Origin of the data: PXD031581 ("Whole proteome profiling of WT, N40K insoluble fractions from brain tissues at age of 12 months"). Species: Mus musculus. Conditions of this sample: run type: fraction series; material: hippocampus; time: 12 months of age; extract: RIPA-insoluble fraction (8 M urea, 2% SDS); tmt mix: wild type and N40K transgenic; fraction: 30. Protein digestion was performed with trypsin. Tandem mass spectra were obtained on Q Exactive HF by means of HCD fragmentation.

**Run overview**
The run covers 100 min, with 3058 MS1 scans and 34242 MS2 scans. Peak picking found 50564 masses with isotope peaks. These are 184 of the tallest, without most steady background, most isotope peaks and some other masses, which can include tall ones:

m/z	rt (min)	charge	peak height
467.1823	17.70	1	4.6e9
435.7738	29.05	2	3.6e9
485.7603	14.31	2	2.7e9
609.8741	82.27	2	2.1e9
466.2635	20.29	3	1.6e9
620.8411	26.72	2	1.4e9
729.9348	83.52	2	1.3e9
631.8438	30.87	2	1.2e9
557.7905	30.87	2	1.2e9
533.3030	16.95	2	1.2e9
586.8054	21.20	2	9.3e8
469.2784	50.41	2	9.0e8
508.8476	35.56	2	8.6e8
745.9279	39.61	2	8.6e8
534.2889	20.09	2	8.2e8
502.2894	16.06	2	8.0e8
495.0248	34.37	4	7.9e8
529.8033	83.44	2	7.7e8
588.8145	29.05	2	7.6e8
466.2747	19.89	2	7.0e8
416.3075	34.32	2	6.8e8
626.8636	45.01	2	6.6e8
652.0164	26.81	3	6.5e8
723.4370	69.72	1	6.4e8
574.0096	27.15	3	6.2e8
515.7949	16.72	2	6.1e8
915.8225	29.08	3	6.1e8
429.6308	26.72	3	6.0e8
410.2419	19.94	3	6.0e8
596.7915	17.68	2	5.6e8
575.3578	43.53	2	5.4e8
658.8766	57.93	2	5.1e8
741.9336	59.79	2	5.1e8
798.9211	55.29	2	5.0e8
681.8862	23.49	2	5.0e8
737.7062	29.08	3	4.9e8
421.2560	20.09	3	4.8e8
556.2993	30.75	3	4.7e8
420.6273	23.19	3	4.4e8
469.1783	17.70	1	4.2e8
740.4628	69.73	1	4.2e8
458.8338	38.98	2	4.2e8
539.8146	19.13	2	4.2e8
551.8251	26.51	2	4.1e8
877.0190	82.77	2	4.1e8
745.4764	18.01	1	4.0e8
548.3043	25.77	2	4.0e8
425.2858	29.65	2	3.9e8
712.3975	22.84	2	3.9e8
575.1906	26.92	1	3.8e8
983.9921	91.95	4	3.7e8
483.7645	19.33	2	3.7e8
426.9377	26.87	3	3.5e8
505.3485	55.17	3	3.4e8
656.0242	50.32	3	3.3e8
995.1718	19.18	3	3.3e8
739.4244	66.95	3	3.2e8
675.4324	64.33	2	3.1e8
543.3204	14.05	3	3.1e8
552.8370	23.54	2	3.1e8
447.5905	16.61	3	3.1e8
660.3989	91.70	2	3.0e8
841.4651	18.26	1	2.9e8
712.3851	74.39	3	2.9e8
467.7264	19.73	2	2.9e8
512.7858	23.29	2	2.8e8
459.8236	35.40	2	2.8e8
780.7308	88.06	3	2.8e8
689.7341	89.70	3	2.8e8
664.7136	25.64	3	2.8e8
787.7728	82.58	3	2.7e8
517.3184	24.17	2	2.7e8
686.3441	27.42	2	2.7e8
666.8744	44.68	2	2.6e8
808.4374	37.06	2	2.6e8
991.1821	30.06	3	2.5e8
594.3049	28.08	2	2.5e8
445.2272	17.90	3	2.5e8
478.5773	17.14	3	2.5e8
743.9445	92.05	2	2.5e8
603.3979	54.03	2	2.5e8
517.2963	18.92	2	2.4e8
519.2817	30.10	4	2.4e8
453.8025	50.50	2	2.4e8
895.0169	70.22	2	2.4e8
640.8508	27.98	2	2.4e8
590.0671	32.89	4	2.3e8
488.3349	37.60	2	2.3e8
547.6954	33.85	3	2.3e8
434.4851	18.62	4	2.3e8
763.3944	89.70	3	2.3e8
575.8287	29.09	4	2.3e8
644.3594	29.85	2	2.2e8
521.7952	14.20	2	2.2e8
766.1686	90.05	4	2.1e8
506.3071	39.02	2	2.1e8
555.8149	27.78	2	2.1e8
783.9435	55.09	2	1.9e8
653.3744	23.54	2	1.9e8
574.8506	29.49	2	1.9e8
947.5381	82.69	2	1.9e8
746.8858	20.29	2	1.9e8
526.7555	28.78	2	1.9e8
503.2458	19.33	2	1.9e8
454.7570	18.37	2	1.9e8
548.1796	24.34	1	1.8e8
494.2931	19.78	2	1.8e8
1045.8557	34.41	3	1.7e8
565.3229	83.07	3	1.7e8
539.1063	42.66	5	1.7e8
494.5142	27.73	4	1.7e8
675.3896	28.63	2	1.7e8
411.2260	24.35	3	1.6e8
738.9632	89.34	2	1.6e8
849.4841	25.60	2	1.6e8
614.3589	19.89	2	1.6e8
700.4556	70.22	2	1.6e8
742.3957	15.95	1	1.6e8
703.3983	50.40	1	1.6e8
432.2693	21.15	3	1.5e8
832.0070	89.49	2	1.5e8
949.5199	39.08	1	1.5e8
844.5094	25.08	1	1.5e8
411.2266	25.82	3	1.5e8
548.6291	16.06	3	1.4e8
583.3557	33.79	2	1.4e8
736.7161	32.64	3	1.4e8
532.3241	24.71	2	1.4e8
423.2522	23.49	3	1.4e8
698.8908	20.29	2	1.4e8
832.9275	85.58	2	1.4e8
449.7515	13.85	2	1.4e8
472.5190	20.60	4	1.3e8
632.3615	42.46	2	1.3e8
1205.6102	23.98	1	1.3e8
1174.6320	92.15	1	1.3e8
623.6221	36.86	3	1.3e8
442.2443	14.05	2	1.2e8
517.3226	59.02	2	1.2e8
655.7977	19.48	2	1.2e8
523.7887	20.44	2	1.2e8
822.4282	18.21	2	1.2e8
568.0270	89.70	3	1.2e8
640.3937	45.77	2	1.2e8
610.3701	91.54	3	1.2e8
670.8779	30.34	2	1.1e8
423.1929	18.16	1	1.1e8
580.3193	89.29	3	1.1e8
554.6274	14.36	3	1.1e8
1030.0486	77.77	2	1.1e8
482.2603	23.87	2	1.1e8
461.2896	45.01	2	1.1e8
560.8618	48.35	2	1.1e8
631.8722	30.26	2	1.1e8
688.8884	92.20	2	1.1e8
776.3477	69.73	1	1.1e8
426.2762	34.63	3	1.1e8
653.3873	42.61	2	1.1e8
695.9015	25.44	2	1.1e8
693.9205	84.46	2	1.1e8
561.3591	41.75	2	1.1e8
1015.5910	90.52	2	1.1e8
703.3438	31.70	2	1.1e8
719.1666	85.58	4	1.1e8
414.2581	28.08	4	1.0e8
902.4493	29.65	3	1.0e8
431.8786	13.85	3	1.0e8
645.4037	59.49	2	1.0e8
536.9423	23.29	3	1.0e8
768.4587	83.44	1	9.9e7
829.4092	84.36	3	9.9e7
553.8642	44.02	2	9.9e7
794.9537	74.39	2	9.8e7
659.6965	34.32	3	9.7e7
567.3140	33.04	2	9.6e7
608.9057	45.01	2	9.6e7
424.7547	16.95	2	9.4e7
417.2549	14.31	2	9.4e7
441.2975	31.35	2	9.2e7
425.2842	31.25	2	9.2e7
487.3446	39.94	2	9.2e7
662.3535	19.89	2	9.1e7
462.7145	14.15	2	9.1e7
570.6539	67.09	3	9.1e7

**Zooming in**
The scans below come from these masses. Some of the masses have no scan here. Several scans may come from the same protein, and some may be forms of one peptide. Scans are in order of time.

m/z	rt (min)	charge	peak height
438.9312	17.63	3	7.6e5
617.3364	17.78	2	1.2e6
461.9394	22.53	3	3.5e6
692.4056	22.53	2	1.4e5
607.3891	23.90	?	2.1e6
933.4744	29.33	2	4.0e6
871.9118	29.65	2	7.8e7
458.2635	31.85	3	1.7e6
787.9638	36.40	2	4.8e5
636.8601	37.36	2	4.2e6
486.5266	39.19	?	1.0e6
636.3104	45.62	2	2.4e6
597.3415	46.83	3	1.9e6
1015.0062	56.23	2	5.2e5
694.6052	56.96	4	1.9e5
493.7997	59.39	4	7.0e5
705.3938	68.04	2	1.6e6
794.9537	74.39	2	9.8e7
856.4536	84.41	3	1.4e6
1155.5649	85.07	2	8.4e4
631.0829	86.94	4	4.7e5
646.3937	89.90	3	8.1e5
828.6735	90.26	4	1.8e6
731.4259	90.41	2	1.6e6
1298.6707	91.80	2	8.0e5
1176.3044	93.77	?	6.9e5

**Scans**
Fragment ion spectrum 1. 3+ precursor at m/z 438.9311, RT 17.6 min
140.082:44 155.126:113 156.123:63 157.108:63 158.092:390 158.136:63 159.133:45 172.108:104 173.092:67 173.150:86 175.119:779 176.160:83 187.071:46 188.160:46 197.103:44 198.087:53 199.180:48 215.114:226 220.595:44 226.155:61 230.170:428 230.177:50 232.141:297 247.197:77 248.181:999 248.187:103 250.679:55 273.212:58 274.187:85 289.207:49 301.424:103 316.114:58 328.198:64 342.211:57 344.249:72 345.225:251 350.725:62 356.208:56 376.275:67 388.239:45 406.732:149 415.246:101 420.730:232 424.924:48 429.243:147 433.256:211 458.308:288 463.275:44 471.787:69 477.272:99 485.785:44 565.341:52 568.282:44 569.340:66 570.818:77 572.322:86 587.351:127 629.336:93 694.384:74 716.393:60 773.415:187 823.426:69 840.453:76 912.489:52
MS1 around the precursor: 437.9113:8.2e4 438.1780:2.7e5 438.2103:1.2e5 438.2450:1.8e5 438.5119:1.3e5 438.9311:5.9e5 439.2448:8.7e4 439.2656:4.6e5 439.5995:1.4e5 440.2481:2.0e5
Peaks accounted for: y1 +R = 175.119, y2 +G = 232.141, y3 +I = 345.225, y4 +L = 458.308, y5 +E = 587.351, y6 +E = 716.393, y7 +G = 773.415, b5 2+ = 429.243, b6 2+ +L = 485.785, y1-H2O = 157.108, y1-NH3 = 158.092, y2-NH3 = 215.114, y3-NH3 = 328.198, y5-H2O = 569.340, y8-NH3 = 912.489, b4-NH3 2+ = 356.208, b5-NH3 = 840.453, b5-NH3 2+ = 420.730, b6-NH3 2+ = 477.272, p-NH3 3+ = 433.256, internal GE = 187.071, internal GEE = 316.114, tag ion = 230.170
Peptide call: [TMT6plex]-RRGEELIGR
Confidence: 99%
From: Microtubule-actin cross-linking factor 1, isoforms 1/2/3/4 (Macf1, Q9QXZ0)

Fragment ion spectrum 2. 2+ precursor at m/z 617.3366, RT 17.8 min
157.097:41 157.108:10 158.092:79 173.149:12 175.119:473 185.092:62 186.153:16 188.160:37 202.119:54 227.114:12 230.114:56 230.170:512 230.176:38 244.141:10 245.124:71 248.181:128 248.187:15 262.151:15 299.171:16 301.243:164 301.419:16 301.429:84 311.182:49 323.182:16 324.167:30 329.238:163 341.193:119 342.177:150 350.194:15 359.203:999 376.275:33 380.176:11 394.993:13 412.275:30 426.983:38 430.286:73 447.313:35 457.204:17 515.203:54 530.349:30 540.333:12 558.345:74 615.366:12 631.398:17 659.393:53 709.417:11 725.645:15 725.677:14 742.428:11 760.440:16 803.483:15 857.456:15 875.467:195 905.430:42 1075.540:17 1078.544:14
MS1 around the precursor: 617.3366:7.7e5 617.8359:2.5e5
Peaks accounted for: y1 +R = 175.119, y2 +S = 262.151, y3 +P = 359.203, y8 = 905.430, b1 +[TMT6plex]-V = 329.238, b2 +T = 430.286, b3 +Q = 558.345, b4 +T = 659.393, b5 +T = 760.440, b6 +D = 875.467, y1-H2O = 157.108, y1-NH3 = 158.092, y2-H2O = 244.141, y2-NH3 = 245.124, y3-H2O = 341.193, y3-NH3 = 342.177, y4-NH3 = 457.204, b2-H2O = 412.275, b3-H2O = 540.333, b5-H2O = 742.428, b6-H2O = 857.456, a1 = 301.243, a3 = 530.349, a4 = 631.398, internal PS-CO = 157.097, internal PS = 185.092, internal TQ-CO = 202.119, internal TQ = 230.114, tag ion = 230.170
Peptide call: [TMT6plex]-VTQTTDPSR
Confidence: 99%
From: Seizure 6-like protein 2 (Sez6l2, Q4V9Z5)

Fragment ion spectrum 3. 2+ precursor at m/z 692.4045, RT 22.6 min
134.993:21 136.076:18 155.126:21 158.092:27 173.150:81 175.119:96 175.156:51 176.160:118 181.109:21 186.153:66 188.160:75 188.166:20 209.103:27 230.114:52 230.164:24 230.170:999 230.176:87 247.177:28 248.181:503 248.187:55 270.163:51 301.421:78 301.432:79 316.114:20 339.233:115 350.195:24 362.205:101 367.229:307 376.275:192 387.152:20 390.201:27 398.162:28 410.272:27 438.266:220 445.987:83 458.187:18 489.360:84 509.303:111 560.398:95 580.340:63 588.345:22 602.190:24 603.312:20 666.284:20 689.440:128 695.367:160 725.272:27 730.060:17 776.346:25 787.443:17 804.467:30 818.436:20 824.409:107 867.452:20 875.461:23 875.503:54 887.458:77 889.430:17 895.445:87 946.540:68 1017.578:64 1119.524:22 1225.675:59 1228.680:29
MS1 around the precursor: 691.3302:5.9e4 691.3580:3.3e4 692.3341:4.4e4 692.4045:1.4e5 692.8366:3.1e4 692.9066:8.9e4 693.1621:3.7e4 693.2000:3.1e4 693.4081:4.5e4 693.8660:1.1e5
Peaks accounted for: y1 +K[TMT6plex] = 376.275, y2 +L = 489.360, y3 +A = 560.398, y4 +E = 689.440, y5 +D = 804.467, y6 +A = 875.503, y7 +A = 946.540, y8 +A = 1017.578, b1 +[TMT6plex]-H = 367.229, b2 +A = 438.266, b3 +A = 509.303, b4 +A = 580.340, b5 +D = 695.367, b6 +E = 824.409, b7 +A = 895.445, y5-NH3 = 787.443, a1 = 339.233, a2 = 410.272, a7 = 867.452, internal ADE = 316.114, internal AADE = 387.152, tag ion = 230.170
Peptide call: [TMT6plex]-HAAADEALK[TMT6plex]
Confidence: 99%
From: NF-kappa-B-repressing factor (Nkrf, Q8BY02)

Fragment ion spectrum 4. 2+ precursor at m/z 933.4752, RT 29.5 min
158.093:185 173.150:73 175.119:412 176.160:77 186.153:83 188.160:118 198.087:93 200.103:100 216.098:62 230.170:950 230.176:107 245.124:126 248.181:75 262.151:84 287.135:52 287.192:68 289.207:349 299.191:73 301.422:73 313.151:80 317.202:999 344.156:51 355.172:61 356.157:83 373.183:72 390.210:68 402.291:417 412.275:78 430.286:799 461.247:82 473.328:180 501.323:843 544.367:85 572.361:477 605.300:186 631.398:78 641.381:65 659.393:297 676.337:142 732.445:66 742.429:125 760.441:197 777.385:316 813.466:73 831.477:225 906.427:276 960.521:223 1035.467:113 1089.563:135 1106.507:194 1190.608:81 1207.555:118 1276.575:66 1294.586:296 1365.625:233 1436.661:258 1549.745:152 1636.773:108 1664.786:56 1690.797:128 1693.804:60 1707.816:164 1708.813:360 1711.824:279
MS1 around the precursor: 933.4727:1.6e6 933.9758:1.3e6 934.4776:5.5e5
Peaks accounted for: y1 +R = 175.119, y2 +S = 262.151, y3 +Q = 390.210, y4 +A = 461.247, y6 +GS = 605.300, y7 +A = 676.337, y8 +T = 777.385, y9 +E = 906.427, y10 +E = 1035.467, y11 +A = 1106.507, y12 +T = 1207.555, y13 +S = 1294.586, y14 +A = 1365.625, y15 +A = 1436.661, y16 +L = 1549.745, b1 +[TMT6plex]-S = 317.202, b2 +L = 430.286, b3 +A = 501.323, b4 +A = 572.361, b5 +S = 659.393, b6 +T = 760.441, b7 +A = 831.477, b8 +E = 960.521, b9 +E = 1089.563, b10 +T = 1190.608, y1-NH3 = 158.093, y2-NH3 = 245.124, y3-NH3 = 373.183, y13-H2O = 1276.575, b2-H2O = 412.275, b5-H2O = 641.381, b6-H2O = 742.429, b7-H2O = 813.466, a1 = 289.207, a2 = 402.291, a3 = 473.328, a4 = 544.367, a5 = 631.398, a6 = 732.445, internal QS-H2O = 198.087, internal AQ = 200.103, internal QS = 216.098, internal SAQ = 287.135, internal GSAQ = 344.156, tag ion = 230.170
Peptide call: [TMT6plex]-SLAASTAEETAGSAQSR
Confidence: 99%
From: Laminin subunit beta-2 (Lamb2, Q61292)

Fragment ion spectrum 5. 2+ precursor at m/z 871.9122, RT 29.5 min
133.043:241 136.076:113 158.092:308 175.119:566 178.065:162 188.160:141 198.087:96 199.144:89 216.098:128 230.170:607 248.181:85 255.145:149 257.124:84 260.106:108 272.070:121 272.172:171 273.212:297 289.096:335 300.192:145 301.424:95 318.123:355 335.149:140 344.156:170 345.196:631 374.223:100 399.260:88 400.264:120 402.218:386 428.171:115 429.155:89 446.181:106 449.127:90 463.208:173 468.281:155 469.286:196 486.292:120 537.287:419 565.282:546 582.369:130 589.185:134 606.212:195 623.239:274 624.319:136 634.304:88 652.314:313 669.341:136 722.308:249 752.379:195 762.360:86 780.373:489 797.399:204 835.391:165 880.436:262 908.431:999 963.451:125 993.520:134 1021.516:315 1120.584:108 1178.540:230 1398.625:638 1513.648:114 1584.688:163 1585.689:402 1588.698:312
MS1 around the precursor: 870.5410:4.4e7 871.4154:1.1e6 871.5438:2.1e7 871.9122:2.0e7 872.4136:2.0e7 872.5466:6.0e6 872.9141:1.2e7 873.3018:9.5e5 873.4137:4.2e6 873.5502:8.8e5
Peaks accounted for: y1 +R = 175.119, y2 +C[Carbamidomethyl] = 335.149, y3 +Q = 463.208, y4 +C[Carbamidomethyl] = 623.239, y5 +V = 722.308, y6 +I = 835.391, y7 +Q = 963.451, y9 +SQ = 1178.540, y11 +GY = 1398.625, b1 +[TMT6plex]-D = 345.196, b2 +G = 402.218, b3 +Y = 565.282, b4 +S = 652.314, b5 +Q = 780.373, b6 +Q = 908.431, b7 +I = 1021.516, b8 +V = 1120.584, y1-NH3 = 158.092, y2-NH3 = 318.123, y3-NH3 = 446.181, y4-NH3 = 606.212, b4-H2O = 634.304, b5-H2O = 762.360, a2 = 374.223, a3 = 537.287, a4 = 624.319, a5 = 752.379, a6 = 880.436, a7 = 993.520, internal SQ-H2O = 198.087, internal SQ = 216.098, internal QQ = 257.124, internal VC[Carbamidomethyl] = 260.106, internal C[Carbamidomethyl]Q = 289.096, internal SQQ = 344.156, internal C[Carbamidomethyl]QC[Carbamidomethyl] = 449.127, imm C(cam) = 133.043, imm Y = 136.076, tag ion = 230.170
Peptide call: [TMT6plex]-DGYSQQIVC[Carbamidomethyl]QC[Carbamidomethyl]R
Confidence: 99%
From: Laminin subunit beta-2 (Lamb2, Q61292)

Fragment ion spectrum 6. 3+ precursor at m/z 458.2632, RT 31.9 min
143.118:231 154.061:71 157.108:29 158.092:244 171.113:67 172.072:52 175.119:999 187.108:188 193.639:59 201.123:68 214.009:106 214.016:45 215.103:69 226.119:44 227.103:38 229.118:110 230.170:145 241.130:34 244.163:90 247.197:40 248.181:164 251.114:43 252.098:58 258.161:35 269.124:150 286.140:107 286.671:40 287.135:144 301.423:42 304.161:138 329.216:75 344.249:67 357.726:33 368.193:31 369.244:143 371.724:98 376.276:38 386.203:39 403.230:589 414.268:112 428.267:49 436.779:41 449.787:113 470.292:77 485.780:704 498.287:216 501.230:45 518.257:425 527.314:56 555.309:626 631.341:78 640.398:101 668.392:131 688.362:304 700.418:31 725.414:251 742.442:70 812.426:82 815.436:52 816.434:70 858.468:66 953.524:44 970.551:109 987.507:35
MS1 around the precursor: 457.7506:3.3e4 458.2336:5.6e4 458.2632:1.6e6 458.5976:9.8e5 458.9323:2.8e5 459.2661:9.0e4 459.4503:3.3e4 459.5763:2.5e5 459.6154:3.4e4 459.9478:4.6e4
Peaks accounted for: y1 +R = 175.119, y2 +E = 304.161, y3 +V = 403.230, y4 +D = 518.257, y5 +L = 631.341, y6 +G = 688.362, y8 +GL = 858.468, y9 +E = 987.507, b1 2+ +[TMT6plex]-R = 193.639, b2 2+ +E = 258.161, b3 2+ +G = 286.671, b5 +LG = 742.442, b5 2+ = 371.724, b6 2+ +L = 428.267, b7 +D = 970.551, b7 2+ = 485.780, y1-H2O = 157.108, y1-NH3 = 158.092, y2-NH3 = 287.135, y3-NH3 = 386.203, y4-NH3 = 501.230, b2-NH3 = 498.287, b3-NH3 = 555.309, b4-NH3 = 668.392, b5-NH3 = 725.414, b7-NH3 = 953.524, internal GL-CO = 143.118, internal GL = 171.113, internal DV-CO = 187.108, internal LD-CO = 201.123, internal DV = 215.103, internal LD = 229.118, internal GLD = 286.140, tag ion = 230.170
Peptide call: [TMT6plex]-REGLGLDVER
Confidence: 99%
From: NF-kappa-B-repressing factor (Nkrf, Q8BY02)

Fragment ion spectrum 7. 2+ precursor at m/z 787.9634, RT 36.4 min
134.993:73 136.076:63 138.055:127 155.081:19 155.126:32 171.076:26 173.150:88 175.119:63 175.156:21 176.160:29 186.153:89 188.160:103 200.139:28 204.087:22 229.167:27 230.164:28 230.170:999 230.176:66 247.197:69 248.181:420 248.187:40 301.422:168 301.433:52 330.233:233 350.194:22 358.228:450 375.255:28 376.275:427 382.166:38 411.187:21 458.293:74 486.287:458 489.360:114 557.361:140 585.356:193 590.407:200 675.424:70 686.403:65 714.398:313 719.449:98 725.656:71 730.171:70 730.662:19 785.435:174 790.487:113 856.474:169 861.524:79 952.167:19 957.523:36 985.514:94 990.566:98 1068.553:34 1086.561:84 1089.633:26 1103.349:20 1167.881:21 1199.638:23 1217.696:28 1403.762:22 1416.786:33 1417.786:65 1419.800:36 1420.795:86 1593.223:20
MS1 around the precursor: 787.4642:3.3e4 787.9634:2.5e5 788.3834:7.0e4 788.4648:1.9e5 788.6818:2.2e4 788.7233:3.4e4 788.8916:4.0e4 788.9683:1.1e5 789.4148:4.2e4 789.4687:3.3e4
Peaks accounted for: y1 +K[TMT6plex] = 376.275, y2 +I = 489.360, y3 +T = 590.407, y4 +E = 719.449, y5 +A = 790.487, y6 +A = 861.524, y7 +E = 990.566, y8 +V = 1089.633, y9 +Q = 1217.696, b1 +[TMT6plex]-Q = 358.228, b2 +Q = 486.287, b3 +V = 585.356, b4 +E = 714.398, b5 +A = 785.435, b6 +A = 856.474, b7 +E = 985.514, b8 +T = 1086.561, b9 +I = 1199.638, b8-H2O = 1068.553, a1 = 330.233, a2 = 458.293, a3 = 557.361, a4 = 686.403, a7 = 957.523, tag ion = 230.170
Peptide call: [TMT6plex]-QQVEAAETIK[TMT6plex]
Confidence: 99%
From: Microtubule-actin cross-linking factor 1, isoforms 1/2/3/4 (Macf1, Q9QXZ0)

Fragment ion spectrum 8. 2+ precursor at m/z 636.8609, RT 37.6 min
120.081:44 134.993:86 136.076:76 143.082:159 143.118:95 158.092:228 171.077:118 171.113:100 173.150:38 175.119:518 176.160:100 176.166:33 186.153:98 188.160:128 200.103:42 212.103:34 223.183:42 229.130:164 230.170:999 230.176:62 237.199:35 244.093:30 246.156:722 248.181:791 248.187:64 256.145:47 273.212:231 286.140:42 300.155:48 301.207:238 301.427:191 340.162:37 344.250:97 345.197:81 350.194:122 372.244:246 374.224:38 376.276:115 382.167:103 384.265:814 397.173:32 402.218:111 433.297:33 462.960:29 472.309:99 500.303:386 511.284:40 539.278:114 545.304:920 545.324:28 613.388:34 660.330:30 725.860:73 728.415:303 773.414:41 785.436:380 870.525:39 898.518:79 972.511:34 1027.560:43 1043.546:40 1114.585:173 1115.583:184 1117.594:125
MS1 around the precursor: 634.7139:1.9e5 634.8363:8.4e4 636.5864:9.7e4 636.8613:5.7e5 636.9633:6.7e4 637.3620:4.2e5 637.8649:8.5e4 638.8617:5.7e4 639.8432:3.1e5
Peaks accounted for: y1 +R = 175.119, y2 +A = 246.156, y5 +GLE = 545.304, y6 +D = 660.330, y7 +L = 773.414, y9 +AQ = 972.511, b1 +[TMT6plex]-A = 301.207, b2 +A = 372.244, b3 +Q = 500.303, b4 +L = 613.388, b5 +D = 728.415, b6 +G = 785.436, b7 +L = 898.518, b8 +E = 1027.560, y1-NH3 = 158.092, y2-NH3 = 229.130, a1 = 273.212, a2 = 344.250, a3 = 472.309, a7 = 870.525, internal GL-CO = 143.118, internal GL = 171.113, internal AQ = 200.103, internal LDG = 286.140, internal GLE = 300.155, tag ion = 230.170
Peptide call: [TMT6plex]-AAQLDGLEAR
Confidence: 99%
From: Laminin subunit beta-2 (Lamb2, Q61292)

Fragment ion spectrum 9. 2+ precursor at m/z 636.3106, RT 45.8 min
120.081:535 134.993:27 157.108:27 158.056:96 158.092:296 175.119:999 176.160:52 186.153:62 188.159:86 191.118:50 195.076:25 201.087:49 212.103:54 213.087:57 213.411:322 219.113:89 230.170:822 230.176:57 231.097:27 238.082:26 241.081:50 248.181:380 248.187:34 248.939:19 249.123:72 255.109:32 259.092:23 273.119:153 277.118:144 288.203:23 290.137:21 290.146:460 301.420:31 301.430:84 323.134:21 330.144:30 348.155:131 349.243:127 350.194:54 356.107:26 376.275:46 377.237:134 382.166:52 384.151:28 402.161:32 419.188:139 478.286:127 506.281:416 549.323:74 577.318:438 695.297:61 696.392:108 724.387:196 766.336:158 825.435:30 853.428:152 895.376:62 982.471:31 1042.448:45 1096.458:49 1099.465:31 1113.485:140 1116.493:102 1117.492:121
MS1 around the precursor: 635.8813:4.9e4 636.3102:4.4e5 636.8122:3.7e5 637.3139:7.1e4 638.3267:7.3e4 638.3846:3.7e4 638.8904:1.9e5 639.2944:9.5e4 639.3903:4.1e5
Peaks accounted for: y1 +R = 175.119, y2 +D = 290.146, y3 +E = 419.188, y5 +FE = 695.297, y5 2+ = 348.155, y6 +A = 766.336, y7 +E = 895.376, b1 +[TMT6plex]-F = 377.237, b2 +E = 506.281, b3 +A = 577.318, b4 +F = 724.387, b5 +E = 853.428, b6 +E = 982.471, y1-H2O = 157.108, y1-NH3 = 158.092, y2-NH3 = 273.119, y3-NH3 = 402.161, a1 = 349.243, a2 = 478.286, a3 = 549.323, a4 = 696.392, a5 = 825.435, internal AF-CO = 191.118, internal EA = 201.087, internal AF = 219.113, internal EE-CO = 231.097, internal EE-H2O = 241.081, internal FE-CO = 249.123, internal EE = 259.092, internal FE = 277.118, imm F = 120.081, tag ion = 230.170
Peptide call: [TMT6plex]-FEAFEEDR
Confidence: 99%
From: Seizure 6-like protein 2 (Sez6l2, Q4V9Z5)

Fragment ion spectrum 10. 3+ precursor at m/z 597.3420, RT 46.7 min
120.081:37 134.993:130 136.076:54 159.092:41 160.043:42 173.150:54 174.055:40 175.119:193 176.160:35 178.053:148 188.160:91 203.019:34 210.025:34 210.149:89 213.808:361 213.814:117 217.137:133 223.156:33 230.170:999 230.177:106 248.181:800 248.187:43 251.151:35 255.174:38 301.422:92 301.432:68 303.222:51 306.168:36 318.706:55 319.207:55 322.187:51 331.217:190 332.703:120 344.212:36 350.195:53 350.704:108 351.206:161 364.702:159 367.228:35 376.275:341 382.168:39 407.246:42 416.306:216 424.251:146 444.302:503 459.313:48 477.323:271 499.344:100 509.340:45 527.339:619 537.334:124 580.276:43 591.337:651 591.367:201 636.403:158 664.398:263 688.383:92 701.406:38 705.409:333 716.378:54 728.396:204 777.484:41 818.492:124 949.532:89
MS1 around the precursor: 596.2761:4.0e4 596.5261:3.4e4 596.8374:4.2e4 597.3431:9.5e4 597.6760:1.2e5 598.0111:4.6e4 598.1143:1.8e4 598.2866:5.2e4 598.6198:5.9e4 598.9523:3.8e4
Peaks accounted for: y1 +K[TMT6plex] = 376.275, y2 +T = 477.323, y3 +N = 591.367, y4 +N = 705.409, y5 +I = 818.492, y6 +M = 949.532, b1 +[TMT6plex]-T = 331.217, b2 +I = 444.302, b3 +M[Oxidation] = 591.337, b4 +H = 728.396, b4 2+ = 364.702, y2-H2O = 459.313, y4-NH3 = 688.383, b3-CH4SO = 527.339, b4-CH4SO = 664.398, b5-CH4SO = 777.484, a1 = 303.222, a2 = 416.306, tag ion = 230.170
Peptide call: [TMT6plex]-TIM[Oxidation]HLMINNTK[TMT6plex]
Confidence: 99%
From: Dynamin-1 (Dnm1, P39053) (or a close relative)

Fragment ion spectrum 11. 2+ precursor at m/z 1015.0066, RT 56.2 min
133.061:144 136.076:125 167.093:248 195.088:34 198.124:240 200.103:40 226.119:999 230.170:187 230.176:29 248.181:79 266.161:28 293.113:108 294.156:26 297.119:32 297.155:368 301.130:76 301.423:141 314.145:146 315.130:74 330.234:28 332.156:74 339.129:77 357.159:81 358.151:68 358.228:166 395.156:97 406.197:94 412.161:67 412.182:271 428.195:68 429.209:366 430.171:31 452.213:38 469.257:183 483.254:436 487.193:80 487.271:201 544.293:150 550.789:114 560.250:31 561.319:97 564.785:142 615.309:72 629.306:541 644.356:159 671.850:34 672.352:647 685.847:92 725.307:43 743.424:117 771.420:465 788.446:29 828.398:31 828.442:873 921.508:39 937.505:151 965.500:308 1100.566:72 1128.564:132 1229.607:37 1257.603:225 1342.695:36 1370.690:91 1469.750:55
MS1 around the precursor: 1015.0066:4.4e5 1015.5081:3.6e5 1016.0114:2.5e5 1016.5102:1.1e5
Peaks accounted for: y1 +N = 133.061, y3 +QA = 332.156, y4 +P = 429.209, y5 +M = 560.250, b1 +[TMT6plex]-Q = 358.228, b2 +E = 487.271, b3 +G = 544.293, b4 +Q = 672.352, b5 +V = 771.420, b6 +G = 828.442, b7 +H = 965.500, b8 +Y = 1128.564, b8 2+ = 564.785, b9 +E = 1257.603, b9 2+ = 629.306, b10 +L = 1370.690, b10 2+ = 685.847, b11 +V = 1469.750, y3-H2O = 314.145, y3-NH3 = 315.130, y4-NH3 = 412.182, b2-H2O = 469.257, a1 = 330.234, a4 = 644.356, a5 = 743.424, a7 = 937.505, a8 = 1100.566, a9 = 1229.607, a10 = 1342.695, internal GH-CO = 167.093, internal GH = 195.088, internal PQ-CO = 198.124, internal QA = 200.103, internal PQ = 226.119, internal YE = 293.113, internal VGH = 294.156, internal PQA = 297.155, internal HY = 301.130, internal MPQ = 357.159, internal GHY = 358.151, internal YEL = 406.197, internal HYE-H2O = 412.161, internal MPQA = 428.195, internal HYE = 430.171, internal GHYE = 487.193, imm Y = 136.076, tag ion = 230.170
Peptide call: [TMT6plex]-QEGQVGHYELVMPQAN
Confidence: 99%
From: NF-kappa-B-repressing factor (Nkrf, Q8BY02)

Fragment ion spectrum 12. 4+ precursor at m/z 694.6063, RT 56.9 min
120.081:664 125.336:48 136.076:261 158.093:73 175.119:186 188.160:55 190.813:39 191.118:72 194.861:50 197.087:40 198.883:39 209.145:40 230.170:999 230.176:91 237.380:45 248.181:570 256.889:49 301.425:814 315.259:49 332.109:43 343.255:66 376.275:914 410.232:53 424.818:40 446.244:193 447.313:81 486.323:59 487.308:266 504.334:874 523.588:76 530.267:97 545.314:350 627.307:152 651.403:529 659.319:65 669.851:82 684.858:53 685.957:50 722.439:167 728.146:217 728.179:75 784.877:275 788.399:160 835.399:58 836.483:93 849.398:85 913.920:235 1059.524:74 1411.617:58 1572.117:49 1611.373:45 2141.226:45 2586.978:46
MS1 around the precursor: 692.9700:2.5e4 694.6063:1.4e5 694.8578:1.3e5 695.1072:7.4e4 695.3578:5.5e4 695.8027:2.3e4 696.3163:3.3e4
Peaks accounted for: y1 +K[TMT6plex] = 376.275, y2 +Q = 504.334, y3 +F = 651.403, y4 +A = 722.439, y5 +N = 836.483, b1 +[TMT6plex]-L = 343.255, b3 +SD = 545.314, b5 +QD = 788.399, b7 +RD = 1059.524, b7 2+ = 530.267, b9 2+ +HG = 627.307, b12 2+ +LSD = 784.877, b12 3+ = 523.588, b13 2+ +E = 849.398, b14 2+ +E = 913.920, y2-H2O = 486.323, y2-NH3 = 487.308, y5-NH3 2+ = 410.232, a1 = 315.259, internal SDE = 332.109, imm F = 120.081, tag ion = 230.170
Peptide call: [TMT6plex]-LSDQDRDHGLSDEELNAFQK[TMT6plex]
Confidence: 99%
From: Mitochondrial Rho GTPase 2 (Rhot2, Q8JZN7)

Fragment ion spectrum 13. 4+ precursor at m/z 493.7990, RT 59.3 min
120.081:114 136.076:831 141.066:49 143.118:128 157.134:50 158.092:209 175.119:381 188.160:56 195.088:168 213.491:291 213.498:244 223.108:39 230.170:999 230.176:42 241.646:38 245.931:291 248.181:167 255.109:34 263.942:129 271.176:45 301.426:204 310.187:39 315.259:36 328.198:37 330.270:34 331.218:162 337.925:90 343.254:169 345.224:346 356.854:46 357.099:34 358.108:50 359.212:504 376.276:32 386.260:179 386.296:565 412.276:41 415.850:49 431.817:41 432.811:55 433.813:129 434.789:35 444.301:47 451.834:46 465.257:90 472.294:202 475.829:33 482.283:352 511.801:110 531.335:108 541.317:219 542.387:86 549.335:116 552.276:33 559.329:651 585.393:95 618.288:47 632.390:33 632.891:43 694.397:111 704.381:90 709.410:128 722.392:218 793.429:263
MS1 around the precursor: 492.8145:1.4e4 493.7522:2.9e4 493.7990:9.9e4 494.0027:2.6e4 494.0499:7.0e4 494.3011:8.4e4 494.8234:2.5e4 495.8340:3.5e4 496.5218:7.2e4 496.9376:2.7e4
Peaks accounted for: y1 +R = 175.119, y3 +GI = 345.224, y4 +H = 482.283, y4 2+ = 241.646, y6 +NI = 709.410, b1 +[TMT6plex]-E = 359.212, b2 +I = 472.294, b3 +S = 559.329, b4 +Y = 722.392, b5 +A = 793.429, b7 2+ +IK[TMT6plex] = 632.390, y1-NH3 = 158.092, y2-NH3 = 271.176, y3-NH3 = 328.198, y4-NH3 = 465.257, b3-H2O = 541.317, b4-H2O = 704.381, a1 = 331.218, a2 = 444.301, a3 = 531.335, a4 = 694.397, internal HG = 195.088, internal AIK[TMT6plex] = 542.387, internal IK[TMT6plex]N = 585.393, imm Y = 136.076, tag ion = 230.170, b7 2+ iso1 = 632.891
Peptide call: [TMT6plex]-EISYAIK[TMT6plex]NIHGIR
Confidence: 99%
From: Dynamin-1 (Dnm1, P39053) (or a close relative)

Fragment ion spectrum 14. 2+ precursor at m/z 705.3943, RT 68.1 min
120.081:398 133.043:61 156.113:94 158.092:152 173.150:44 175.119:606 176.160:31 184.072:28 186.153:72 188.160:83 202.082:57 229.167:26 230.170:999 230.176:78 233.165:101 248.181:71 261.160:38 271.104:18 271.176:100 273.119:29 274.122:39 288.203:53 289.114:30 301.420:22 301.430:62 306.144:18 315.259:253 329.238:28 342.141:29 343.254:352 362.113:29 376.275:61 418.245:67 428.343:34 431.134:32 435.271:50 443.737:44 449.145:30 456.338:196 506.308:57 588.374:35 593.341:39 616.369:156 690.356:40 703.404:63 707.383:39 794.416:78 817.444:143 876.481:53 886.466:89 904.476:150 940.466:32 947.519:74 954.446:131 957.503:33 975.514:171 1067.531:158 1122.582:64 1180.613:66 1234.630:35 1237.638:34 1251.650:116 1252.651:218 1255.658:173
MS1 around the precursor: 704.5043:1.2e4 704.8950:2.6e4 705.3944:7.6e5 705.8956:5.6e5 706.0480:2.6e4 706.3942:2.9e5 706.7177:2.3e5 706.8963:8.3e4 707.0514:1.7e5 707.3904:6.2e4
Peaks accounted for: y1 +R = 175.119, y2 +L = 288.203, y3 +F = 435.271, y4 +A = 506.308, y5 +S = 593.341, y6 +N = 707.383, y7 +S = 794.416, y8 +C[Carbamidomethyl] = 954.446, y9 +L = 1067.531, b1 +[TMT6plex]-L = 343.254, b2 +L = 456.338, b3 +C[Carbamidomethyl] = 616.369, b4 +S = 703.404, b5 +N = 817.444, b6 +S = 904.476, b7 +A = 975.514, b8 +F = 1122.582, y1-NH3 = 158.092, y2-NH3 = 271.176, y3-NH3 = 418.245, y6-NH3 = 690.356, b6-H2O = 886.466, b7-H2O = 957.503, a1 = 315.259, a2 = 428.343, a3 = 588.374, a6 = 876.481, a7 = 947.519, internal SN-H2O = 184.072, internal SN = 202.082, internal FL-CO = 233.165, internal FL = 261.160, internal SNS-H2O = 271.104, internal NSA = 273.119, internal LC[Carbamidomethyl] = 274.122, internal SNS = 289.114, internal SAF = 306.144, internal C[Carbamidomethyl]SN = 362.113, internal C[Carbamidomethyl]SNS = 449.145, imm F = 120.081, imm C(cam) = 133.043, tag ion = 230.170
Peptide call: [TMT6plex]-LLC[Carbamidomethyl]SNSAFLR
Confidence: 99%
From: NEDD8-activating enzyme E1 regulatory subunit (Nae1, Q8VBW6)

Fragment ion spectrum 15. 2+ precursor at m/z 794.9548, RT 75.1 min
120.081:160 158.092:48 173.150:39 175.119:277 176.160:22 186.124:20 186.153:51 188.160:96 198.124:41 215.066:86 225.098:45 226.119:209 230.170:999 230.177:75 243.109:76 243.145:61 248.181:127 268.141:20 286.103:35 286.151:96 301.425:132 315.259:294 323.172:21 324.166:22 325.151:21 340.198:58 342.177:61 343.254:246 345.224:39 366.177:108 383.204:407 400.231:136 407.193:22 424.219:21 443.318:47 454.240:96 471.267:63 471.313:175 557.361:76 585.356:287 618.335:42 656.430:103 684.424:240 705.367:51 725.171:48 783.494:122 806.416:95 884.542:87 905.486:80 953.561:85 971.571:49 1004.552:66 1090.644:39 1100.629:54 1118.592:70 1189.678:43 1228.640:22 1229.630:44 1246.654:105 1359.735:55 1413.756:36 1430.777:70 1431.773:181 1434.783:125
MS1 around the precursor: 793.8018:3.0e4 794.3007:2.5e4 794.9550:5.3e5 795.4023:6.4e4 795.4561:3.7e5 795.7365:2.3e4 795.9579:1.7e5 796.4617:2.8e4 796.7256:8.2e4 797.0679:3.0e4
Peaks accounted for: y1 +R = 175.119, y3 +PQ = 400.231, y4 +A = 471.267, y5 +F = 618.335, y6 +S = 705.367, y7 +T = 806.416, y8 +V = 905.486, y9 +V = 1004.552, y10 +N = 1118.592, y11 +Q = 1246.654, b1 +[TMT6plex]-I = 343.254, b2 +Q = 471.313, b3 +N = 585.356, b4 +V = 684.424, b5 +V = 783.494, b6 +T = 884.542, b7 +S = 971.571, b9 +FA = 1189.678, y1-NH3 = 158.092, y2-NH3 = 286.151, y3-NH3 = 383.204, y4-NH3 = 454.240, y11-H2O = 1228.640, y11-NH3 = 1229.630, b7-H2O = 953.561, b8-H2O = 1100.629, a1 = 315.259, a2 = 443.318, a3 = 557.361, a4 = 656.430, internal PQ-CO = 198.124, internal PQ = 226.119, internal QN = 243.109, internal QNV = 342.177, internal TSFA = 407.193, imm F = 120.081, tag ion = 230.170
Peptide call: [TMT6plex]-IQNVVTSFAPQR
Confidence: 99%
From: Laminin subunit beta-2 (Lamb2, Q61292)

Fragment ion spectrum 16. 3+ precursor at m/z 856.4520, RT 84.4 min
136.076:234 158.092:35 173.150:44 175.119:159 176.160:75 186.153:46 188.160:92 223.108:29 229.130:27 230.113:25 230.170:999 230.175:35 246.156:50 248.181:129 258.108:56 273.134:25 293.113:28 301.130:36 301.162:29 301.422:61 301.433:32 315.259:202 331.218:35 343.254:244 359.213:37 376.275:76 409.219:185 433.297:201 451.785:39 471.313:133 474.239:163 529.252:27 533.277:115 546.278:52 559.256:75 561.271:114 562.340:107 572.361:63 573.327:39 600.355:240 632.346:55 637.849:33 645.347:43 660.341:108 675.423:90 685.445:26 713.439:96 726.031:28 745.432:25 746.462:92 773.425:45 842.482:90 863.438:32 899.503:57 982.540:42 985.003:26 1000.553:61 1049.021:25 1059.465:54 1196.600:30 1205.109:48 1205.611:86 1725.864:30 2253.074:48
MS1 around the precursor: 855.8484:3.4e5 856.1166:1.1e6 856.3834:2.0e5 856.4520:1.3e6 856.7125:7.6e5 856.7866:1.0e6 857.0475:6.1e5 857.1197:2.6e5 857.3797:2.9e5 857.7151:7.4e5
Peaks accounted for: y1 +K[TMT6plex] = 376.275, y2 +G = 433.297, y3 +E = 562.340, y4 +L = 675.423, y5 +A = 746.462, y6 2+ +R = 451.785, y8 2+ +NE = 573.327, y9 2+ +E = 637.849, b1 +[TMT6plex]-L = 343.254, b2 +Q = 471.313, b3 +E = 600.355, b4 +L = 713.439, b5 +E = 842.482, b6 +G = 899.503, b7 +T = 1000.553, b7-H2O = 982.540, a1 = 315.259, a3 = 572.361, a4 = 685.445, imm Y = 136.076, tag ion = 230.170
Peptide call: [TMT6plex]-LQELEGTYEENERALEGK[TMT6plex] via the M+1 peak
Confidence: 85%
From: Laminin subunit beta-2 (Lamb2, Q61292)

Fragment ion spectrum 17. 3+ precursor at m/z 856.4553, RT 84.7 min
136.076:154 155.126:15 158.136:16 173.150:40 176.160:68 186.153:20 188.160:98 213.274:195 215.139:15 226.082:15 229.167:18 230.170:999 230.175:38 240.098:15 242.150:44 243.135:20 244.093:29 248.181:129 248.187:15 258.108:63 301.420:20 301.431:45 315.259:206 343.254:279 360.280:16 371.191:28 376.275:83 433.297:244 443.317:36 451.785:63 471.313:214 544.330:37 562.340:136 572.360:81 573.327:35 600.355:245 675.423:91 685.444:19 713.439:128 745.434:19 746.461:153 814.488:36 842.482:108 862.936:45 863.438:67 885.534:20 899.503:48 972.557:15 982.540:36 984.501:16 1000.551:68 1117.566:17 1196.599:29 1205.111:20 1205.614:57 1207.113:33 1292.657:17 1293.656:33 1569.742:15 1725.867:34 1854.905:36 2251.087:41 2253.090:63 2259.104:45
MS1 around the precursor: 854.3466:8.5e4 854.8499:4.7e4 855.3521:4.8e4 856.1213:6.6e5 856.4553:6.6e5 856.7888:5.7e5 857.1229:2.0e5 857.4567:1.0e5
Peaks accounted for: y1 +K[TMT6plex] = 376.275, y2 +G = 433.297, y3 +E = 562.340, y4 +L = 675.423, y5 +A = 746.461, y6 2+ +R = 451.785, y8 2+ +NE = 573.327, y13 2+ = 862.936, b1 +[TMT6plex]-L = 343.254, b2 +Q = 471.313, b3 +E = 600.355, b4 +L = 713.439, b5 +E = 842.482, b6 +G = 899.503, b7 +T = 1000.551, b9 +YE = 1292.657, y3-H2O = 544.330, y6-NH3 = 885.534, b7-H2O = 982.540, a1 = 315.259, a2 = 443.317, a3 = 572.360, a4 = 685.444, a5 = 814.488, a7 = 972.557, internal EL-CO = 215.139, internal EN-H2O = 226.082, internal QE-H2O = 240.098, internal EL = 243.135, internal EN = 244.093, internal QE = 258.108, internal QEL = 371.191, imm Y = 136.076, tag ion = 230.170, y13 2+ iso1 = 863.438, b9 iso1 = 1293.656
Peptide call: [TMT6plex]-LQELEGTYEENERALEGK[TMT6plex] via the M+1 peak
Confidence: 99%
From: Laminin subunit beta-2 (Lamb2, Q61292)

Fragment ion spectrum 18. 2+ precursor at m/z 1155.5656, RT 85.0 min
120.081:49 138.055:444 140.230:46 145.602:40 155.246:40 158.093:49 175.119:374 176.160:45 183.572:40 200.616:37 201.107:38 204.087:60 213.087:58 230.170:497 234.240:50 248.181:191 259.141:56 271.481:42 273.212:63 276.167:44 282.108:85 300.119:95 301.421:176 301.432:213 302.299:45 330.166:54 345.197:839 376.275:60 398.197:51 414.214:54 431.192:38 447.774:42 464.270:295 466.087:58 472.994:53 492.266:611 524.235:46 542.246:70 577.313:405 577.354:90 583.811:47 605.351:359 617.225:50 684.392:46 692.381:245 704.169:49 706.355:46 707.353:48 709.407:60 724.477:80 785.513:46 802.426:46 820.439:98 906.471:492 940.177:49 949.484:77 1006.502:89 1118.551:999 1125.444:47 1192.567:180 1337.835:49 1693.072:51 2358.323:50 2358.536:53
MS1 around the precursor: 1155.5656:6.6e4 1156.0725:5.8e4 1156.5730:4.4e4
Peaks accounted for: y1 +R = 175.119, y2 +T = 276.167, y5 +MVA = 577.313, y6 +E = 706.355, y8 +SI = 906.471, y10 +PD = 1118.551, b1 +[TMT6plex]-D = 345.197, b2 +F = 492.266, b3 +L = 605.351, b4 +S = 692.381, b5 +Q = 820.439, b6 +E = 949.484, b7 +G = 1006.502, b9 +AD = 1192.567, y1-NH3 = 158.093, y2-NH3 = 259.141, b5-H2O = 802.426, a2 = 464.270, a3 = 577.354, internal DP = 213.087, internal PDS-H2O = 282.108, internal PDS = 300.119, internal SIE = 330.166, internal PDSIE = 542.246, imm F = 120.081, tag ion = 230.170
Peptide call: [TMT6plex]-DFLSQEGADPDSIEMVATR
Confidence: 99%
From: Laminin subunit beta-2 (Lamb2, Q61292)

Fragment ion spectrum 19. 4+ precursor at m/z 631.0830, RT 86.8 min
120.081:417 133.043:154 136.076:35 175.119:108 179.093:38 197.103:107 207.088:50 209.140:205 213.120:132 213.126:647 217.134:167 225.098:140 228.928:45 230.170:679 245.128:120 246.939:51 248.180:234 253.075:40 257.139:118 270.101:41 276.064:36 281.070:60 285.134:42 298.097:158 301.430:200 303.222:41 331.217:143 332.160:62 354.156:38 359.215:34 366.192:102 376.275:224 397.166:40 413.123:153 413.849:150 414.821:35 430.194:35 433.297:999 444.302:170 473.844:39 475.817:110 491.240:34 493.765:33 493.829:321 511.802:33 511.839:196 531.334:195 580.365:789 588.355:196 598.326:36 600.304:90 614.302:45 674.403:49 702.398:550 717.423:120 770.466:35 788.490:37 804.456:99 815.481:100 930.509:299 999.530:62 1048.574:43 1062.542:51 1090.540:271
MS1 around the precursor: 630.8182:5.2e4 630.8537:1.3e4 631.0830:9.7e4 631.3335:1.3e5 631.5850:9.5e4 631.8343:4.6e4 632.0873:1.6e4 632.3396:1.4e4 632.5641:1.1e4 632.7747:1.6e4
Peaks accounted for: y1 +K[TMT6plex] = 376.275, y2 +G = 433.297, y3 +F = 580.365, y4 +H = 717.423, y4 2+ = 359.215, y5 +S = 804.456, y7 +PF = 1048.574, y8 2+ +F = 598.326, b1 +[TMT6plex]-T = 331.217, b2 +L = 444.302, b3 +S = 531.334, b4 +G = 588.355, b5 +N = 702.398, b6 +I = 815.481, b7 +D = 930.509, b8 +C[Carbamidomethyl] = 1090.540, b9 2+ +H = 614.302, a1 = 303.222, a5 = 674.403, a8 = 1062.542, internal SH-CO = 197.103, internal SH-H2O = 207.088, internal FP-CO = 217.134, internal SH = 225.098, internal FP = 245.128, internal HF-CO = 257.139, internal C[Carbamidomethyl]H-CO = 270.101, internal DC[Carbamidomethyl] = 276.064, internal HF = 285.134, internal C[Carbamidomethyl]H = 298.097, internal PFS = 332.160, internal C[Carbamidomethyl]HV = 397.166, internal DC[Carbamidomethyl]H = 413.123, imm F = 120.081, imm C(cam) = 133.043, tag ion = 230.170
Peptide call: [TMT6plex]-TLSGNIDC[Carbamidomethyl]HVFPFSHFGK[TMT6plex]
Confidence: 99%
From: Palmitoyl thioesterase CPT1C (Cpt1c, Q8BGD5)

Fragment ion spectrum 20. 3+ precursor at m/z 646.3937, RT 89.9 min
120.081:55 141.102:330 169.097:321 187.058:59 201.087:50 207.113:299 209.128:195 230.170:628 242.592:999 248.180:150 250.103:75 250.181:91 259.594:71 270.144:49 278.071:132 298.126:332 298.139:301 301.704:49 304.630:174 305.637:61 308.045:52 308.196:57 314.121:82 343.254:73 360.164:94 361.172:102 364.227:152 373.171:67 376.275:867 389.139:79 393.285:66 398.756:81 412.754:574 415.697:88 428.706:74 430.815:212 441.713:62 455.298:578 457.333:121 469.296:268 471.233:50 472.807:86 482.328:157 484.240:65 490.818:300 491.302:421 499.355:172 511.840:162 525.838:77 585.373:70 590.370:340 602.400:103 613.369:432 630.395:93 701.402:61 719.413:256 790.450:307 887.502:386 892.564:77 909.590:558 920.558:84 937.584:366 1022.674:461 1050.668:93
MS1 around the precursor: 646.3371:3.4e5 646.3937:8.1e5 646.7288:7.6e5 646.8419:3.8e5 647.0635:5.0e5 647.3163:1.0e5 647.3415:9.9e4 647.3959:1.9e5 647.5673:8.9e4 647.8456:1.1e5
Peaks accounted for: y1 +K[TMT6plex] = 376.275, y2 +D = 491.302, y3 +V = 590.370, y4 +E = 719.413, y5 +A = 790.450, y6 +P = 887.502, b1 +[TMT6plex]-L = 343.254, b2 +R = 499.355, b2 2+ = 250.181, b3 +M = 630.395, b4 2+ +P = 364.227, b5 2+ +P = 412.754, b6 +L = 937.584, b6 2+ = 469.296, b7 +I = 1050.668, b7 2+ = 525.838, y4-H2O = 701.402, b2-NH3 = 482.328, b3-NH3 = 613.369, b6-NH3 = 920.558, a3 = 602.400, a6 = 909.590, a7 = 1022.674, internal PA-CO = 141.102, internal PA = 169.097, internal AE = 201.087, internal PAE = 298.139, internal PPL = 308.196, tag ion = 230.170
Peptide call: [TMT6plex]-LRMPPLIPAEVDK[TMT6plex]
Confidence: 99%
From: Microtubule-actin cross-linking factor 1, isoforms 1/2/3/4 (Macf1, Q9QXZ0)

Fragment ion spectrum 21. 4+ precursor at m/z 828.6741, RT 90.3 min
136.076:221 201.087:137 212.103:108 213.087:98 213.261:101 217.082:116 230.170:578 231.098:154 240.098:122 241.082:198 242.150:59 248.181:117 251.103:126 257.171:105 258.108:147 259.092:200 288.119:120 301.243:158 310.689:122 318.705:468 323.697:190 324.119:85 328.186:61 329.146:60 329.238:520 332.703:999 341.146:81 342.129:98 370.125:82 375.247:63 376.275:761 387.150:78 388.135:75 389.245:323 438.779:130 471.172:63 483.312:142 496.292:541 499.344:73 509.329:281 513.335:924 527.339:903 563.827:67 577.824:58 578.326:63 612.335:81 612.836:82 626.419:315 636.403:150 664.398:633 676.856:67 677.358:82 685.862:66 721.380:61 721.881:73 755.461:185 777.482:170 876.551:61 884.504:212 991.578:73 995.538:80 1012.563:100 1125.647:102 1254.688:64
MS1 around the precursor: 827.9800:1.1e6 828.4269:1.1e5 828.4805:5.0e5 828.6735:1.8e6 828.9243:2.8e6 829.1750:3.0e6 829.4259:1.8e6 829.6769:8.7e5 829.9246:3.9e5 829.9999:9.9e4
Peaks accounted for: y1 +K[TMT6plex] = 376.275, y2 +H = 513.335, y2 2+ = 257.171, y3 +I = 626.419, y4 +E = 755.461, y5 +E = 884.504, y6 +Q = 1012.563, y7 +L = 1125.647, y8 +E = 1254.688, b1 +[TMT6plex]-V = 329.238, b3 +PT = 527.339, b4 +H = 664.398, b4 2+ = 332.703, b5 +I = 777.482, b5 2+ = 389.245, b6 +V = 876.551, b6 2+ = 438.779, b7 +D = 991.578, b7 2+ = 496.292, b8 2+ +Y = 577.824, b10 2+ +SE = 685.862, b11 2+ +A = 721.380, y6-NH3 = 995.538, b3-H2O = 509.329, b4-H2O 2+ = 323.697, b9-H2O 2+ = 612.335, b10-H2O 2+ = 676.856, a1 = 301.243, a3 = 499.344, a4 = 636.403, internal EA = 201.087, internal TE-H2O = 213.087, internal SE = 217.082, internal TE = 231.098, internal EQ-H2O = 240.098, internal EE-H2O = 241.082, internal LQ = 242.150, internal YS = 251.103, internal EQ = 258.108, internal EE = 259.092, internal SEA = 288.119, internal IVD = 328.186, internal AEQ = 329.146, internal EEE-H2O = 370.125, internal QEE = 387.150, internal EEE = 388.135, imm Y = 136.076, tag ion = 230.170, b8 2+ iso1 = 578.326, b9-H2O 2+ iso1 = 612.836, b10-H2O 2+ iso1 = 677.358, b11 2+ iso1 = 721.881
Peptide call: [TMT6plex]-VPTHIVDYSEAEQTEEELQEEIHK[TMT6plex]
Confidence: 99%
From: Mitochondrial Rho GTPase 2 (Rhot2, Q8JZN7)

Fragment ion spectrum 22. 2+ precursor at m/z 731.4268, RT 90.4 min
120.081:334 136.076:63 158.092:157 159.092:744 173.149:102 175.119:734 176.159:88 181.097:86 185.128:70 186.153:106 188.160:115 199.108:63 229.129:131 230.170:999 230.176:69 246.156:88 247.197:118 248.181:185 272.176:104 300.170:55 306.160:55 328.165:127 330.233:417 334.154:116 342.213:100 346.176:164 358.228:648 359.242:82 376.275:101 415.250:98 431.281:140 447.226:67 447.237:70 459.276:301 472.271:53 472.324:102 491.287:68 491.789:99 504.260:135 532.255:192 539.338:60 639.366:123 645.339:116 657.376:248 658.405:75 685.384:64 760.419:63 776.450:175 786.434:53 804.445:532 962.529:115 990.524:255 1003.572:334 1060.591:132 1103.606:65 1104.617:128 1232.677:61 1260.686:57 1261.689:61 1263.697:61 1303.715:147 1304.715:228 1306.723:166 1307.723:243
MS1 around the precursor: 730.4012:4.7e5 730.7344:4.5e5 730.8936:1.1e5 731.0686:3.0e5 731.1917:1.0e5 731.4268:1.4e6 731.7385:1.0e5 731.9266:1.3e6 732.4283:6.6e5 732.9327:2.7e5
Peaks accounted for: y1 +R = 175.119, y2 +A = 246.156, y3 +L = 359.242, y4 +I = 472.324, y5 +W = 658.405, y8 +PTF = 1003.572, y9 +T = 1104.617, b1 +[TMT6plex]-Q = 358.228, b2 +T = 459.276, b4 +PT = 657.376, b5 +F = 804.445, b6 +W = 990.524, b7 +I = 1103.606, y1-NH3 = 158.092, y2-NH3 = 229.129, y3-NH3 = 342.213, b4-H2O = 639.366, b5-H2O = 786.434, a1 = 330.233, a2 = 431.281, a5 = 776.450, a6 = 962.529, internal TP-H2O = 181.097, internal LA = 185.128, internal TP = 199.108, internal WI-CO = 272.176, internal WI = 300.170, internal FW-CO = 306.160, internal PTF-H2O = 328.165, internal FW = 334.154, internal PTF = 346.176, internal TPTF = 447.226, internal FWI = 447.237, internal PTFW = 532.255, internal PTFWI = 645.339, imm F = 120.081, imm W = 159.092, tag ion = 230.170
Peptide call: [TMT6plex]-QTPTFWILAR
Confidence: 99%
From: NEDD8-activating enzyme E1 regulatory subunit (Nae1, Q8VBW6)

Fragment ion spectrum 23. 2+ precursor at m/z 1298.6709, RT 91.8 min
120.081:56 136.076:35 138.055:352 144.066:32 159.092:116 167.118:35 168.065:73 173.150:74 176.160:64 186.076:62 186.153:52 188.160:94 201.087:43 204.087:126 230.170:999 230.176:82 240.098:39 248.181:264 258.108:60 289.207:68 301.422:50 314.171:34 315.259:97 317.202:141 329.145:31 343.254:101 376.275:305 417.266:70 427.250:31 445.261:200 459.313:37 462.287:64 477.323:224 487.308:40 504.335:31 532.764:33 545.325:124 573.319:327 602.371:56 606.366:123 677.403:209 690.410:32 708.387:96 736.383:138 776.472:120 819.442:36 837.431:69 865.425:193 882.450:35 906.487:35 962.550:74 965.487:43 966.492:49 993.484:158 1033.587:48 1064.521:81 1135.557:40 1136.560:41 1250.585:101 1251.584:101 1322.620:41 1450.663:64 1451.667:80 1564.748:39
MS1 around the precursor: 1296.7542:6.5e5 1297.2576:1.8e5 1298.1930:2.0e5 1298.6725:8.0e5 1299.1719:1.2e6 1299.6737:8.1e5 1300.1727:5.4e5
Peaks accounted for: y1 +K[TMT6plex] = 376.275, y2 +T = 477.323, y3 +E = 606.366, y4 +A = 677.403, y5 +V = 776.472, y6 +W = 962.550, y7 +A = 1033.587, b1 +[TMT6plex]-S = 317.202, b2 +Q = 445.261, b3 +Q = 573.319, b4 +Y = 736.383, b5 +E = 865.425, b6 +Q = 993.484, b7 +A = 1064.521, b8 +A = 1135.557, b9 +D = 1250.585, b11 +AE = 1450.663, y2-H2O = 459.313, b2-H2O = 427.250, a1 = 289.207, a2 = 417.266, a3 = 545.325, a4 = 708.387, a5 = 837.431, a6 = 965.487, internal AE = 201.087, internal EQ-H2O = 240.098, internal EQ = 258.108, internal AEL = 314.171, internal EQA = 329.145, imm Y = 136.076, imm W = 159.092, tag ion = 230.170, a6 iso1 = 966.492, b8 iso1 = 1136.560, b9 iso1 = 1251.584, b11 iso1 = 1451.667
Peptide call: [TMT6plex]-SQQYEQAADAELAWVAETK[TMT6plex]
Confidence: 99%
From: Microtubule-actin cross-linking factor 1, isoforms 1/2/3/4 (Macf1, Q9QXZ0)

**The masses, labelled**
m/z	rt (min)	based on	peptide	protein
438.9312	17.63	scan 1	[TMT6plex]-RRGEELIGR	Macf1
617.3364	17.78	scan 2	[TMT6plex]-VTQTTDPSR	Sez6l2
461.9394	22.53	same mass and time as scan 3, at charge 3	[TMT6plex]-HAAADEALK[TMT6plex]	Nkrf
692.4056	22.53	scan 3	[TMT6plex]-HAAADEALK[TMT6plex]	Nkrf
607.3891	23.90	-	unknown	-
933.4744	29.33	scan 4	[TMT6plex]-SLAASTAEETAGSAQSR	Lamb2
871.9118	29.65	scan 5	[TMT6plex]-DGYSQQIVC[Carbamidomethyl]QC[Carbamidomethyl]R	Lamb2
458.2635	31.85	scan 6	[TMT6plex]-REGLGLDVER	Nkrf
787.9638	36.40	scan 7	[TMT6plex]-QQVEAAETIK[TMT6plex]	Macf1
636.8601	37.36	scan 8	[TMT6plex]-AAQLDGLEAR	Lamb2
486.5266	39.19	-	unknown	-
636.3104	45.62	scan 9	[TMT6plex]-FEAFEEDR	Sez6l2
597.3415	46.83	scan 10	[TMT6plex]-TIM[Oxidation]HLMINNTK[TMT6plex]	Dnm1 (or a close relative)
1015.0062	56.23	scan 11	[TMT6plex]-QEGQVGHYELVMPQAN	Nkrf
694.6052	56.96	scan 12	[TMT6plex]-LSDQDRDHGLSDEELNAFQK[TMT6plex]	Rhot2
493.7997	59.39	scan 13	[TMT6plex]-EISYAIK[TMT6plex]NIHGIR	Dnm1 (or a close relative)
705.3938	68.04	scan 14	[TMT6plex]-LLC[Carbamidomethyl]SNSAFLR	Nae1
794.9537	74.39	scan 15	[TMT6plex]-IQNVVTSFAPQR	Lamb2
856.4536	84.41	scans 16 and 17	[TMT6plex]-LQELEGTYEENERALEGK[TMT6plex] via the M+1 peak	Lamb2
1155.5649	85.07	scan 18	[TMT6plex]-DFLSQEGADPDSIEMVATR	Lamb2
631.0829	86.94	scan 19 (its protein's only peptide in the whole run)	[TMT6plex]-TLSGNIDC[Carbamidomethyl]HVFPFSHFGK[TMT6plex]	Cpt1c (rests on one peptide)
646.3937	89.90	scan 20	[TMT6plex]-LRMPPLIPAEVDK[TMT6plex]	Macf1
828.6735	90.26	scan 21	[TMT6plex]-VPTHIVDYSEAEQTEEELQEEIHK[TMT6plex]	Rhot2
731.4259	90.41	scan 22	[TMT6plex]-QTPTFWILAR	Nae1
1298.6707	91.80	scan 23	[TMT6plex]-SQQYEQAADAELAWVAETK[TMT6plex]	Macf1
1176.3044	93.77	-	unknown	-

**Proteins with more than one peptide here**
- Scans 1, 7, 20 and 23: 4 peptides of Microtubule-actin cross-linking factor 1, isoforms 1/2/3/4 (Macf1, Q9QXZ0). These scans cover residues 5632-5650, 5870-5882, 5909-5917 and 5998-6007 of its 7354 residues.
- Scans 2 and 9: 2 peptides of Seizure 6-like protein 2 (Sez6l2, Q4V9Z5). These scans cover residues 456-463 and 830-838 of its 910 residues.
- Scans 3, 6 and 11: 3 peptides of NF-kappa-B-repressing factor (Nkrf, Q8BY02). These scans cover residues 399-407, 588-597 and 675-690 of its 690 residues.
- Scans 4, 5, 8, 15, 16, 17 and 18: 6 peptides of Laminin subunit beta-2 (Lamb2, Q61292). These scans cover residues 111-122, 947-958, 1522-1540, 1679-1695 and 1753-1780 of its 1799 residues.
- Scans 10 and 13: 2 peptides of Dynamin-1 (Dnm1, P39053). These scans cover residues 387-399 and 684-694 of its 867 residues. Each could also come from a close relative.
- Scans 12 and 21: 2 peptides of Mitochondrial Rho GTPase 2 (Rhot2, Q8JZN7). These scans cover residues 51-74 and 195-214 of its 620 residues.
- Scans 14 and 22: 2 peptides of NEDD8-activating enzyme E1 regulatory subunit (Nae1, Q8VBW6). These scans cover residues 300-309 and 382-391 of its 534 residues.